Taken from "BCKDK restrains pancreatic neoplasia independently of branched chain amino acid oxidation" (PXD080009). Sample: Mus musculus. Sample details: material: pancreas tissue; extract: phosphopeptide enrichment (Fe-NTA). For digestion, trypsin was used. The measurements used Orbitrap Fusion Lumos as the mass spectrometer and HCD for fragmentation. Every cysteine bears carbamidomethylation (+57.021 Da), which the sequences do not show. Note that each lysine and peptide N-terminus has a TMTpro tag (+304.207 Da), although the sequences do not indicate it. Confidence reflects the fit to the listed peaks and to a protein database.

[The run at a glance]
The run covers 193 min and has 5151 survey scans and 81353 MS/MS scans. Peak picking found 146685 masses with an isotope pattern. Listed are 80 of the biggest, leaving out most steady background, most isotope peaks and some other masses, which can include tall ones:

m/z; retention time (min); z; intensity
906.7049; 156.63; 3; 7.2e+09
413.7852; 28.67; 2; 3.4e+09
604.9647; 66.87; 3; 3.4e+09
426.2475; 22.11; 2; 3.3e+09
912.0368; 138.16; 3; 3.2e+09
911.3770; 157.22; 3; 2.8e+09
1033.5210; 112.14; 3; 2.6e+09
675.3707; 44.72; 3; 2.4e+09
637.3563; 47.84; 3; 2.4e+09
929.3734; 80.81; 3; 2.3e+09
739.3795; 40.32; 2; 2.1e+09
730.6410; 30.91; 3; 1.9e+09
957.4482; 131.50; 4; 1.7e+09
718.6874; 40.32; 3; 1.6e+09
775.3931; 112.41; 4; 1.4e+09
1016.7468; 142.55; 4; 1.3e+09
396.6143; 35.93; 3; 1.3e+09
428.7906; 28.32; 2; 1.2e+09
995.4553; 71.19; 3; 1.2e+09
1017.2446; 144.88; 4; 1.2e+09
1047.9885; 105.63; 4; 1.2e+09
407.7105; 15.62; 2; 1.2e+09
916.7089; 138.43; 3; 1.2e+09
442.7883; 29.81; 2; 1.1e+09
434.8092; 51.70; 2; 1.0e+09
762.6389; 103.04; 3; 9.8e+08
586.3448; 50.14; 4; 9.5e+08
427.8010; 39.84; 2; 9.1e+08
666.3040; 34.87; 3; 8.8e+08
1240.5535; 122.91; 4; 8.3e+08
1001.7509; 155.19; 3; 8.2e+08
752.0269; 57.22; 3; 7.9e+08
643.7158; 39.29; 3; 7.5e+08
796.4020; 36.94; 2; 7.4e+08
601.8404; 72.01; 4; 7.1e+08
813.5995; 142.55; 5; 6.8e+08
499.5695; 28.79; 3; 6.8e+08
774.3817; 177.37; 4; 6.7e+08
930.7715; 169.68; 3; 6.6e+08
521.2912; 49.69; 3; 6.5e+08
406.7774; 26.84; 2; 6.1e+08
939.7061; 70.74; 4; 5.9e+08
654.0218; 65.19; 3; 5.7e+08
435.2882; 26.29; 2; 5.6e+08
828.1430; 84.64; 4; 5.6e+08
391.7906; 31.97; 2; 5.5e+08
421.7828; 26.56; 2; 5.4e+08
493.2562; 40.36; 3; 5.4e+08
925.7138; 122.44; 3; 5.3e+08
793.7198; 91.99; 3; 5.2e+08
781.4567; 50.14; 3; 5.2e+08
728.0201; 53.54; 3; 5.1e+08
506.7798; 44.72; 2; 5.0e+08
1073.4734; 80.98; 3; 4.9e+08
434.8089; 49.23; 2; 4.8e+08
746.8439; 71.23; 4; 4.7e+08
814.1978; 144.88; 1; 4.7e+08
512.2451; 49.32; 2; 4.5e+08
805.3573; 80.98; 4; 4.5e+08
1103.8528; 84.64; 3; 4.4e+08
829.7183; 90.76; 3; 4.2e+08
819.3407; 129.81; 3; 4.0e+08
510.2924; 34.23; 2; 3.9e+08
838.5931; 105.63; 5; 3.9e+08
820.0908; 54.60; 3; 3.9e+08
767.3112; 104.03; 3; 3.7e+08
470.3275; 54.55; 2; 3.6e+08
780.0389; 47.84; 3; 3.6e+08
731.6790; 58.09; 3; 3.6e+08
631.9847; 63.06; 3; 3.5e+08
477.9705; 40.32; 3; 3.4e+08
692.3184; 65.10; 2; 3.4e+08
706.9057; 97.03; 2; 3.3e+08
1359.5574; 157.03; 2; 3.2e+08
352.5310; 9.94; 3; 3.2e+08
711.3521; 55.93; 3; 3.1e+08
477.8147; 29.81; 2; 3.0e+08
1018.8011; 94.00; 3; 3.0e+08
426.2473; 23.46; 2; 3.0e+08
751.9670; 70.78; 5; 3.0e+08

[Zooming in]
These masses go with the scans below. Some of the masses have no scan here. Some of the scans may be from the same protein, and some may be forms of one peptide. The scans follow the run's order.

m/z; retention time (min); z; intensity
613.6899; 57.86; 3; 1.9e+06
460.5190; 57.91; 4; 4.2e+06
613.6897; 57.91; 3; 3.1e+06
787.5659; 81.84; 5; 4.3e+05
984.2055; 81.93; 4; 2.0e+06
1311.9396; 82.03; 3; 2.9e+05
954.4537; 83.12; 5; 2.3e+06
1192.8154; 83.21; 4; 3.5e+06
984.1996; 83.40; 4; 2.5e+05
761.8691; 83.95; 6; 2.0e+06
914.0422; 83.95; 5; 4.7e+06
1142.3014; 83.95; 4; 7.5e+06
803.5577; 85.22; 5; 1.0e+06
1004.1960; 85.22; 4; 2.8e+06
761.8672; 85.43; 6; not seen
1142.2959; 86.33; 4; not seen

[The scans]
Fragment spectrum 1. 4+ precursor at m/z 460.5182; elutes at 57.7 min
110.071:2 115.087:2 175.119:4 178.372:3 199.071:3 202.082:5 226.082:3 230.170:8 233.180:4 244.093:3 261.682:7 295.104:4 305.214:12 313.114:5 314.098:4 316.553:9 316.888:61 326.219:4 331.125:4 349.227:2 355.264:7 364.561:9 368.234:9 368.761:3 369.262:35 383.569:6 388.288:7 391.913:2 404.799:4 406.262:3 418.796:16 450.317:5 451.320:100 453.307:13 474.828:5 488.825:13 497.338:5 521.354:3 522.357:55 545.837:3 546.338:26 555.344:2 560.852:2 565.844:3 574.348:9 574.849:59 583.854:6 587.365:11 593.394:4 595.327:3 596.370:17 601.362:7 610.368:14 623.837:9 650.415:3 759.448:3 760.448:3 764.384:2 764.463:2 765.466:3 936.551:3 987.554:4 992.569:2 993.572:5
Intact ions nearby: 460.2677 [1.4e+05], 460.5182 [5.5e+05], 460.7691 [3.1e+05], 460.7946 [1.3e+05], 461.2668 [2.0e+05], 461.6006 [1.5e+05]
Fragment ions: 451.320 is y1 +K, 522.357 is y2 +A, 261.682 is y2 2+, 593.394 is y3 +A, 650.415 is y4 +G, 369.262 is b1 2+ +K, 418.796 is b2 2+ +V, 595.327 is b5 2+ +S(ph)AD, 623.837 is b6 2+ +G, 453.307 is b3-H3PO4 2+, 488.825 is b4-H3PO4 2+, 546.338 is b5-H3PO4 2+, 574.849 is b6-H3PO4 2+, 610.368 is b7-H3PO4 2+, 244.093 is internal ADG, 305.214 is cleaved tag
Peptide: KVS(ph)ADGAAK
Posterior probability: 0.99
Source protein: Non-histone chromosomal protein HMG-14 (Hmgn1, P18608)

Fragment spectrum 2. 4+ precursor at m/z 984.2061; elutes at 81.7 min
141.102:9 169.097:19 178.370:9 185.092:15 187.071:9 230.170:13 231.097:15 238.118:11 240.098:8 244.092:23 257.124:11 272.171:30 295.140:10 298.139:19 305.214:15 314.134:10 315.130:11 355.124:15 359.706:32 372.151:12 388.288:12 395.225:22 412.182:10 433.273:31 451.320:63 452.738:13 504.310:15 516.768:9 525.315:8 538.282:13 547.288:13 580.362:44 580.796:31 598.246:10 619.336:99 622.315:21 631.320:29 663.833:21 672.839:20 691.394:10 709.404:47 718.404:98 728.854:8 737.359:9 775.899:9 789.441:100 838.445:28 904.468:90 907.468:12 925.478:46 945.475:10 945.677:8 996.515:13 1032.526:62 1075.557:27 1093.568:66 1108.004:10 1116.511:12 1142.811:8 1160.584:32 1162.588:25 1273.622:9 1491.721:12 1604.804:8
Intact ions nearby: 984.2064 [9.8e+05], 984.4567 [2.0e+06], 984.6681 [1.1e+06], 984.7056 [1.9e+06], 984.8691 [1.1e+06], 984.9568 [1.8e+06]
Fragment ions: 451.320 is y1 +K, 580.362 is y2 +E, 709.404 is y3 +E, 838.445 is y4 +E, 925.478 is y5 +S, 996.515 is y6 +A, 1093.568 is y7 +P, 547.288 is y7 2+, 433.273 is b1 +Q, 504.310 is b2 +A, 619.336 is b3 +D, 718.404 is b4 +V, 789.441 is b5 +A, 904.468 is b6 +D, 1032.526 is b7 +Q, 1160.584 is b8 +Q, 1491.721 is b11 +TTE, 1604.804 is b12 +L, 691.394 is y3-H2O, 907.468 is y5-H2O, 1075.557 is y7-H2O, 538.282 is y7-H2O 2+, 1162.588 is y8-H3PO4, 1116.511 is y18-H3PO4 2+, 141.102 is internal PA-CO, 169.097 is internal PA, 187.071 is internal AD, 231.097 is internal TE, 244.092 is internal DQ, 257.124 is internal QQ, 298.139 is internal PAE, 315.130 is internal ADQ, 372.151 is internal DQQ, 412.182 is internal PAEN, 598.246 is internal PAENGE, 305.214 is cleaved tag
Peptide: QADVADQQTTELPAENGETENQS(ph)PASEEEK
Posterior probability: 0.95
Source protein: Non-histone chromosomal protein HMG-14 (Hmgn1, P18608)

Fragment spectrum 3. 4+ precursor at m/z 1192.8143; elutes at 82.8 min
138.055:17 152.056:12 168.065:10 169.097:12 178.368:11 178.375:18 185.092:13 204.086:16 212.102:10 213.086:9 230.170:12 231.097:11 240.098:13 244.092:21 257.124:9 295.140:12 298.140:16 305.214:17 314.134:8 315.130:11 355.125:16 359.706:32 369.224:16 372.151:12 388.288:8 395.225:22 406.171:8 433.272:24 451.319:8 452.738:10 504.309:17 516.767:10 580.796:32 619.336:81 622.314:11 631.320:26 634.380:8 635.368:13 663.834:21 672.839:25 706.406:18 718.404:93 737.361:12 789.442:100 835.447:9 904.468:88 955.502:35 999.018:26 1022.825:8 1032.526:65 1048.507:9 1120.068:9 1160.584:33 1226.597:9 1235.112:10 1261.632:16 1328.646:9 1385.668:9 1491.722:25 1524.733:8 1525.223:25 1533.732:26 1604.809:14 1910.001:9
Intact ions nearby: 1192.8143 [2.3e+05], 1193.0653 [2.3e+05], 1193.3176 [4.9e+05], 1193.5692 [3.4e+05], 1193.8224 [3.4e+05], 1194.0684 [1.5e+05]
Compared with scan 2, this peptide measures about 834.43 Da heavier. The peaks in common include scan 2's b3, b4, b5, b6, b7, b8, b11 and b12.
Fragment ions: 433.272 is b1 +Q, 504.309 is b2 +A, 619.336 is b3 +D, 718.404 is b4 +V, 789.442 is b5 +A, 904.468 is b6 +D, 1032.526 is b7 +Q, 1160.584 is b8 +Q, 1261.632 is b9 +T, 1491.722 is b11 +TE, 1604.809 is b12 +L, 635.368 is y3-H3PO4, 706.406 is y4-H3PO4, 835.447 is y5-H3PO4, 634.380 is y6-H3PO4 2+, 1910.001 is y12-H3PO4, 955.502 is y12-H3PO4 2+, 999.018 is y13-H3PO4 2+, 1120.068 is y15-H3PO4 2+, 1235.112 is y17-H3PO4 2+, 1533.732 is y23-H3PO4 2+, 169.097 is internal PA, 185.092 is internal SP, 213.086 is internal TE-H2O, 231.097 is internal TE, 244.092 is internal DQ, 257.124 is internal QQ, 298.140 is internal PAE, 315.130 is internal ADQ, 372.151 is internal DQQ, 305.214 is cleaved tag
Peptide: QADVADQQTTELPAENGETENQSPASEEEKEAKS(ph)D
Posterior probability: 0.99
Source protein: Non-histone chromosomal protein HMG-14 (Hmgn1, P18608)

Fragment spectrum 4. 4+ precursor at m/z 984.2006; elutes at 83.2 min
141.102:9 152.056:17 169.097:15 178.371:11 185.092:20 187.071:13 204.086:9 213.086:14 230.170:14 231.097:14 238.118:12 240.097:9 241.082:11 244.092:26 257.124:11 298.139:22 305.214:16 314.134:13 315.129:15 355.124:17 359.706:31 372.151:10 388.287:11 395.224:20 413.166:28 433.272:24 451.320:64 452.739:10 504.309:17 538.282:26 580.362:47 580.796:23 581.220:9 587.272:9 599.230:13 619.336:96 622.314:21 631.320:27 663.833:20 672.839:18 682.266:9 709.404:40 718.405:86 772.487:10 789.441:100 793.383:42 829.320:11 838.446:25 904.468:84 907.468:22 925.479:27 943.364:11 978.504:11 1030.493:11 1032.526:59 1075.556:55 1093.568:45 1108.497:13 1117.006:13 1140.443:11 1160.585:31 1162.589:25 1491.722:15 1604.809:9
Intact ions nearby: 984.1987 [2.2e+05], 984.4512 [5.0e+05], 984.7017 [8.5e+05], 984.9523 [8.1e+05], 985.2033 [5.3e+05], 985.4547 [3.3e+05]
Same precursor as scan 2. A modification may sit on another residue here, which would move the fragments between the two sites. Recurring here: that scan's b7, b8, b11, b12, y1, y2, y3 and y4.
Fragment ions: 451.320 is y1 +K, 580.362 is y2 +E, 709.404 is y3 +E, 838.446 is y4 +E, 587.272 is y7 2+ +PAS(ph), 433.272 is b1 +Q, 504.309 is b2 +A, 619.336 is b3 +D, 718.405 is b4 +V, 789.441 is b5 +A, 904.468 is b6 +D, 1032.526 is b7 +Q, 1160.585 is b8 +Q, 1491.722 is b11 +TTE, 1604.809 is b12 +L, 907.468 is y5-H3PO4, 978.504 is y6-H3PO4, 1075.556 is y7-H3PO4, 538.282 is y7-H3PO4 2+, 1162.589 is y8-H3PO4, 141.102 is internal PA-CO, 169.097 is internal PA, 185.092 is internal SP, 187.071 is internal AD, 213.086 is internal TE-H2O, 231.097 is internal TE, 244.092 is internal DQ, 257.124 is internal QQ, 298.139 is internal PAE, 315.129 is internal ADQ, 372.151 is internal DQQ, 305.214 is cleaved tag
Peptide: QADVADQQTTELPAENGETENQSPAS(ph)EEEK
Posterior probability: 0.90
Lower-ranked matches: QADVADQQTTELPAENGETENQS(ph)PASEEEK, probability 0.10
These differ only in where the modification sits.
Source protein: Non-histone chromosomal protein HMG-14 (Hmgn1, P18608)

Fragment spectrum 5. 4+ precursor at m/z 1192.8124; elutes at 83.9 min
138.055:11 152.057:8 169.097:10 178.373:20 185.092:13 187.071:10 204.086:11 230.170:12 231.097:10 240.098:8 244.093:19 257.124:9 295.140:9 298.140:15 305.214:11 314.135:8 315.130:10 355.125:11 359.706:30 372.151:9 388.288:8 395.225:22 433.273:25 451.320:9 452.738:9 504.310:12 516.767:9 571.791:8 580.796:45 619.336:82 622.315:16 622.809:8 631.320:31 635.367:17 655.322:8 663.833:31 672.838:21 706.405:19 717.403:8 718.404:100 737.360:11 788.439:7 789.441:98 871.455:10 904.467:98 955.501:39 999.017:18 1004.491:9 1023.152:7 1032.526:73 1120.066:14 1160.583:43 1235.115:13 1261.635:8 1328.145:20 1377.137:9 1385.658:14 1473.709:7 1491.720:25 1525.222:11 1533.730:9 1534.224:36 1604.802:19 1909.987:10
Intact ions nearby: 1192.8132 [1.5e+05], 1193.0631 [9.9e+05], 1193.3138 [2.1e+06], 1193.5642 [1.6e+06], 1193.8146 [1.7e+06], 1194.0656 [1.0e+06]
Same precursor as scan 3. Shared peaks include scan 3's b4, b5, b6, b7, b8, b9, b11 and b12.
Fragment ions: 1004.491 is y12 2+, 1377.137 is y19 2+, 433.273 is b1 +Q, 504.310 is b2 +A, 619.336 is b3 +D, 718.404 is b4 +V, 789.441 is b5 +A, 904.467 is b6 +D, 1032.526 is b7 +Q, 1160.583 is b8 +Q, 1261.635 is b9 +T, 1491.720 is b11 +TE, 1604.802 is b12 +L, 635.367 is y3-H3PO4, 706.405 is y4-H3PO4, 871.455 is y10-H3PO4 2+, 1909.987 is y12-H3PO4, 955.501 is y12-H3PO4 2+, 999.017 is y13-H3PO4 2+, 1120.066 is y15-H3PO4 2+, 1235.115 is y17-H3PO4 2+, 1328.145 is y19-H3PO4 2+, 1533.730 is y23-H3PO4 2+, 1473.709 is b11-H2O, 169.097 is internal PA, 185.092 is internal SP, 187.071 is internal AD, 231.097 is internal TE, 244.093 is internal DQ, 257.124 is internal QQ, 298.140 is internal PAE, 315.130 is internal ADQ, 372.151 is internal DQQ, 305.214 is cleaved tag
Peptide: QADVADQQTTELPAENGETENQSPASEEEKEAKS(ph)D
Posterior probability: 0.98
Source protein: Non-histone chromosomal protein HMG-14 (Hmgn1, P18608)

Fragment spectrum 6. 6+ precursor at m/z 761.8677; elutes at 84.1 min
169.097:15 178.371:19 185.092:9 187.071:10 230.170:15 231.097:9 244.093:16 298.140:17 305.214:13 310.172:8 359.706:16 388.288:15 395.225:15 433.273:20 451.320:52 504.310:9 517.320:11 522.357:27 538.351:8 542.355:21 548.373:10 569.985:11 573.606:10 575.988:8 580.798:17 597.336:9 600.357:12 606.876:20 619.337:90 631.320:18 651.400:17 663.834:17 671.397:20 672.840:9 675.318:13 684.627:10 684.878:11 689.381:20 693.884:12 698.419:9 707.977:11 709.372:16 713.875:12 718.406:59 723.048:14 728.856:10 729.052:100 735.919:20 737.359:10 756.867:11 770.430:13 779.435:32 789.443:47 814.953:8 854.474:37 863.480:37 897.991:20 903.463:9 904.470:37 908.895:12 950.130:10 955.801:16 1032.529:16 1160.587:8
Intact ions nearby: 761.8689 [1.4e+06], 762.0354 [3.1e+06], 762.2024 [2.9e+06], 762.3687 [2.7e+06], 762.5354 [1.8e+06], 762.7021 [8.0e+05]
Fragment ions: 451.320 is y1 +K, 522.357 is y2 +A, 651.400 is y3 +E, 542.355 is y4 2+ +K, 606.876 is y5 2+ +E, 671.397 is y6 2+ +E, 735.919 is y7 2+ +E, 779.435 is y8 2+ +S, 814.953 is y9 2+ +A, 863.480 is y10 2+ +P, 575.988 is y10 3+, 433.273 is b1 +Q, 504.310 is b2 +A, 619.337 is b3 +D, 718.406 is b4 +V, 789.443 is b5 +A, 904.470 is b6 +D, 1032.529 is b7 +Q, 1160.587 is b8 +Q, 770.430 is y8-H2O 2+, 854.474 is y10-H2O 2+, 897.991 is y11-H2O 2+, 169.097 is internal PA, 185.092 is internal SP, 187.071 is internal AD, 231.097 is internal ET, 244.093 is internal DQ, 298.140 is internal PAE, 305.214 is cleaved tag
Peptide: QADVADQQTT(ph)ELPAENGETENQSPASEEEKEAK
Posterior probability: 0.45
Lower-ranked matches: QADVADQQTTELPAENGETENQS(ph)PASEEEKEAK, probability 0.35; QADVADQQT(ph)TELPAENGETENQSPASEEEKEAK, probability 0.10; QADVADQQTTELPAENGETENQSPAS(ph)EEEKEAK, probability 0.10
These differ only in where the modification sits.
Source protein: Non-histone chromosomal protein HMG-14 (Hmgn1, P18608)

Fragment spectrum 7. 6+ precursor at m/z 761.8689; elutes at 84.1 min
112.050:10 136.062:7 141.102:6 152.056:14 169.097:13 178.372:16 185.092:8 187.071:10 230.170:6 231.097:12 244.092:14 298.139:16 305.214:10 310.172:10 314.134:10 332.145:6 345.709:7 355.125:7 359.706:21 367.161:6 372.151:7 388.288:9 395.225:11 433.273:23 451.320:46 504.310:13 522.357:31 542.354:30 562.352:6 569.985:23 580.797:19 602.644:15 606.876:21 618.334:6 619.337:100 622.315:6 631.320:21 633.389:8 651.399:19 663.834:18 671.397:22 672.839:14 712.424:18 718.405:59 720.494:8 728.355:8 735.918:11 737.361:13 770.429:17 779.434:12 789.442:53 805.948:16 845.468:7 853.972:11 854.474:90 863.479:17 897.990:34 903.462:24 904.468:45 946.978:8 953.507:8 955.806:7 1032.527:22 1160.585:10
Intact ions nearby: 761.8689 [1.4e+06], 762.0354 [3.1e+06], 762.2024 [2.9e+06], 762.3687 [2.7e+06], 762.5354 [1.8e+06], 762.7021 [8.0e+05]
Compared with scan 5, this peptide measures about 202.05 Da lighter. Recurring here: that scan's b1, b2, b3, b4, b5, b6, b7 and b8. Shifted by that mass, divided by the ion's charge: scan 5's y12 2+ to 903.462 (y10 2+ here).
Fragment ions: 451.320 is y1 +K, 522.357 is y2 +A, 651.399 is y3 +E, 542.354 is y4 2+ +K, 606.876 is y5 2+ +E, 671.397 is y6 2+ +E, 735.918 is y7 2+ +E, 903.462 is y10 2+ +PAS(ph), 602.644 is y10 3+, 946.978 is y11 2+ +S, 433.273 is b1 +Q, 504.310 is b2 +A, 619.337 is b3 +D, 718.405 is b4 +V, 789.442 is b5 +A, 904.468 is b6 +D, 1032.527 is b7 +Q, 1160.585 is b8 +Q, 633.389 is y3-H2O, 770.429 is y8-H3PO4 2+, 805.948 is y9-H3PO4 2+, 854.474 is y10-H3PO4 2+, 897.990 is y11-H3PO4 2+, 141.102 is internal PA-CO, 169.097 is internal PA, 185.092 is internal SP, 187.071 is internal AD, 231.097 is internal TE, 244.092 is internal DQ, 298.139 is internal PAE, 314.134 is internal TTE-H2O, 332.145 is internal TTE, 372.151 is internal DQQ, 562.352 is internal EK, 305.214 is cleaved tag
Peptide: QADVADQQTTELPAENGETENQSPAS(ph)EEEKEAK
Posterior probability: 0.90
Source protein: Non-histone chromosomal protein HMG-14 (Hmgn1, P18608)

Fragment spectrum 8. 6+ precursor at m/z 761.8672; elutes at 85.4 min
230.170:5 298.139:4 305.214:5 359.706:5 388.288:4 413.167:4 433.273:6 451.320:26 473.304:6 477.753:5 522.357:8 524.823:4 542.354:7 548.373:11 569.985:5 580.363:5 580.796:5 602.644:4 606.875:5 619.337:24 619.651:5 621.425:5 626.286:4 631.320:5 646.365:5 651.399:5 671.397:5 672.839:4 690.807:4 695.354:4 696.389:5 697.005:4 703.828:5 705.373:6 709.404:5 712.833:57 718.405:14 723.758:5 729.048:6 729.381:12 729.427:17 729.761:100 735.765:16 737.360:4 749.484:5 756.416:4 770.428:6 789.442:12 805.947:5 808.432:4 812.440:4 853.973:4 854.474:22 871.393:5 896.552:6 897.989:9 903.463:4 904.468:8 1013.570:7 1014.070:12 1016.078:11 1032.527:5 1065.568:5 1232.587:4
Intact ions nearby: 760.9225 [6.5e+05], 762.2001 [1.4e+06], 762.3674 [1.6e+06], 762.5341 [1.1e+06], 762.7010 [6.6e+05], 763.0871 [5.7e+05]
Same precursor as scan 7. Shared peaks include that scan's y1, y2, y3, y4 2+, y5 2+, y6 2+, y10 2+ and y10 3+.
Fragment ions: 451.320 is y1 +K, 522.357 is y2 +A, 651.399 is y3 +E, 542.354 is y4 2+ +K, 606.875 is y5 2+ +E, 671.397 is y6 2+ +E, 903.463 is y10 2+, 602.644 is y10 3+, 433.273 is b1 +Q, 619.337 is b3 +AD, 718.405 is b4 +V, 789.442 is b5 +A, 904.468 is b6 +D, 1032.527 is b7 +Q, 770.428 is y8-H3PO4 2+, 805.947 is y9-H3PO4 2+, 854.474 is y10-H3PO4 2+, 897.989 is y11-H3PO4 2+, 298.139 is internal PAE, 305.214 is cleaved tag
Peptide: QADVADQQTTELPAENGETENQSPAS(ph)EEEKEAK
Posterior probability: 0.99
Source protein: Non-histone chromosomal protein HMG-14 (Hmgn1, P18608)

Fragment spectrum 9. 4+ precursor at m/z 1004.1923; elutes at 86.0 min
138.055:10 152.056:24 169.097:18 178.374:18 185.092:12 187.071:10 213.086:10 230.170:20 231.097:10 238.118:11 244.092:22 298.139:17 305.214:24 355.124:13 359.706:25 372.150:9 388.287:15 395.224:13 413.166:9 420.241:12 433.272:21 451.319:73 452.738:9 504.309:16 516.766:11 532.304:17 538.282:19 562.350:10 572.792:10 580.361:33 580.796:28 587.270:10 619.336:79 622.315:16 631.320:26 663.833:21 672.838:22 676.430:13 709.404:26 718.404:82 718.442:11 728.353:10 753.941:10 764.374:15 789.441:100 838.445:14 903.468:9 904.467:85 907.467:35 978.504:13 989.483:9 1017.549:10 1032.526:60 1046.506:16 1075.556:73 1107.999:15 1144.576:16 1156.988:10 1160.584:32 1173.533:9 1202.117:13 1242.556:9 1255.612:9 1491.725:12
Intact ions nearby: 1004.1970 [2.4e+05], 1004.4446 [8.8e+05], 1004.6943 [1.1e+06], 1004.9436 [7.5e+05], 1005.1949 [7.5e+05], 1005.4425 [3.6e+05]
Against scan 2, this peptide measures about 79.94 Da heavier. Shared peaks include scan 2's b6, b7, b8, b11, y1, y2, y3 and y4. Shifted by that mass, divided by the ion's charge: that scan's y7 to 1173.533, y7 2+ to 587.270.
Fragment ions: 451.319 is y1 +K, 580.361 is y2 +E, 709.404 is y3 +E, 838.445 is y4 +E, 1173.533 is y7 +PAS(ph), 587.270 is y7 2+, 433.272 is b1 +Q, 504.309 is b2 +A, 619.336 is b3 +D, 718.404 is b4 +V, 789.441 is b5 +A, 904.467 is b6 +D, 1032.526 is b7 +Q, 1160.584 is b8 +Q, 1491.725 is b11 +TTE, 562.350 is y2-H2O, 907.467 is y5-H3PO4, 978.504 is y6-H3PO4, 1075.556 is y7-H3PO4, 538.282 is y7-H3PO4 2+, 1242.556 is y8-H3PO4, 169.097 is internal PA, 187.071 is internal AD, 213.086 is internal TE-H2O, 231.097 is internal TE, 244.092 is internal DQ, 298.139 is internal PAE, 372.150 is internal DQQ, 305.214 is cleaved tag
Peptide: QADVADQQTTELPAENGETENQS(ph)PAS(ph)EEEK
Posterior probability: 0.95
Source protein: Non-histone chromosomal protein HMG-14 (Hmgn1, P18608)

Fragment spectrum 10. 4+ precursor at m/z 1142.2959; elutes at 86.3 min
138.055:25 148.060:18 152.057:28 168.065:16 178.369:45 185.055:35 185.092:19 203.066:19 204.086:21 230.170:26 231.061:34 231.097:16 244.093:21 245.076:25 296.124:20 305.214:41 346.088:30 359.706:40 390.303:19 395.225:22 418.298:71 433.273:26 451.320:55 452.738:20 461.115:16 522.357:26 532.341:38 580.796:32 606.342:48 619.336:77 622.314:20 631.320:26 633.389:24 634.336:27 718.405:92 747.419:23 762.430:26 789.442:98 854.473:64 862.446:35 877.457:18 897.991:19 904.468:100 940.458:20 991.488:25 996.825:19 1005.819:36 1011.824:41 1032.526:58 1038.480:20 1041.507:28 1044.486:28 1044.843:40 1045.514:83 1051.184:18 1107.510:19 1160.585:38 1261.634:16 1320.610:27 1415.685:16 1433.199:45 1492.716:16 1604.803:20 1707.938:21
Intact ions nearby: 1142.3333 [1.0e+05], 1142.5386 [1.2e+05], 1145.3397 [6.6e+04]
The same neutral mass as scan 8, in a different charge state. Shared peaks include that scan's b1, b3, b4, b5, b6, b7, y1 and y2.
Fragment ions: 451.320 is y1 +K, 522.357 is y2 +A, 433.273 is b1 +Q, 619.336 is b3 +AD, 718.405 is b4 +V, 789.442 is b5 +A, 904.468 is b6 +D, 1032.526 is b7 +Q, 1160.585 is b8 +Q, 1261.634 is b9 +T, 1604.803 is b12 +TEL, 633.389 is y3-H2O, 1707.938 is y10-H3PO4, 854.473 is y10-H3PO4 2+, 897.991 is y11-H3PO4 2+, 762.430 is internal EKEA, 305.214 is cleaved tag
Peptide: QADVADQQTTELPAENGETENQSPAS(ph)EEEKEAK
Posterior probability: 0.85
Lower-ranked matches: other, probability 0.15
Source protein: Non-histone chromosomal protein HMG-14 (Hmgn1, P18608)

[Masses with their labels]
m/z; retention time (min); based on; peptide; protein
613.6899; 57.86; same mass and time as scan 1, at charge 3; KVS(ph)ADGAAK; Hmgn1
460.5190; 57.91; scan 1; KVS(ph)ADGAAK; Hmgn1
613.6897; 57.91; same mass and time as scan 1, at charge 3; KVS(ph)ADGAAK; Hmgn1
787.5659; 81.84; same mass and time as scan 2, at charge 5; QADVADQQTTELPAENGETENQS(ph)PASEEEK; Hmgn1
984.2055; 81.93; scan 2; QADVADQQTTELPAENGETENQS(ph)PASEEEK; Hmgn1
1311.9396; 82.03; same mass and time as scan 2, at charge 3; QADVADQQTTELPAENGETENQS(ph)PASEEEK; Hmgn1
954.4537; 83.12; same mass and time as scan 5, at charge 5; QADVADQQTTELPAENGETENQSPASEEEKEAKS(ph)D; Hmgn1
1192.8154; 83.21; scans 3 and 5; QADVADQQTTELPAENGETENQSPASEEEKEAKS(ph)D; Hmgn1
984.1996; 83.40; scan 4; QADVADQQTTELPAENGETENQSPAS(ph)EEEK (site uncertain); Hmgn1
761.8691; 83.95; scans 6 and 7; QADVADQQTTELPAENGETENQSPAS(ph)EEEKEAK; Hmgn1
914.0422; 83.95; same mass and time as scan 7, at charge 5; QADVADQQTTELPAENGETENQSPAS(ph)EEEKEAK; Hmgn1
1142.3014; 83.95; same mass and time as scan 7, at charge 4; QADVADQQTTELPAENGETENQSPAS(ph)EEEKEAK; Hmgn1
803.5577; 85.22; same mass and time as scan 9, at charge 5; QADVADQQTTELPAENGETENQS(ph)PAS(ph)EEEK; Hmgn1
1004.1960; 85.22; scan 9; QADVADQQTTELPAENGETENQS(ph)PAS(ph)EEEK; Hmgn1
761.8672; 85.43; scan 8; QADVADQQTTELPAENGETENQSPAS(ph)EEEKEAK; Hmgn1
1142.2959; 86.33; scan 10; QADVADQQTTELPAENGETENQSPAS(ph)EEEKEAK; Hmgn1

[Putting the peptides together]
- Scans 1, 2, 3, 4, 5, 6, 7, 8, 9 and 10: 4 peptides of Non-histone chromosomal protein HMG-14 (Hmgn1, P18608). These scans cover residues 5-13 and 62-96 of its 96 residues.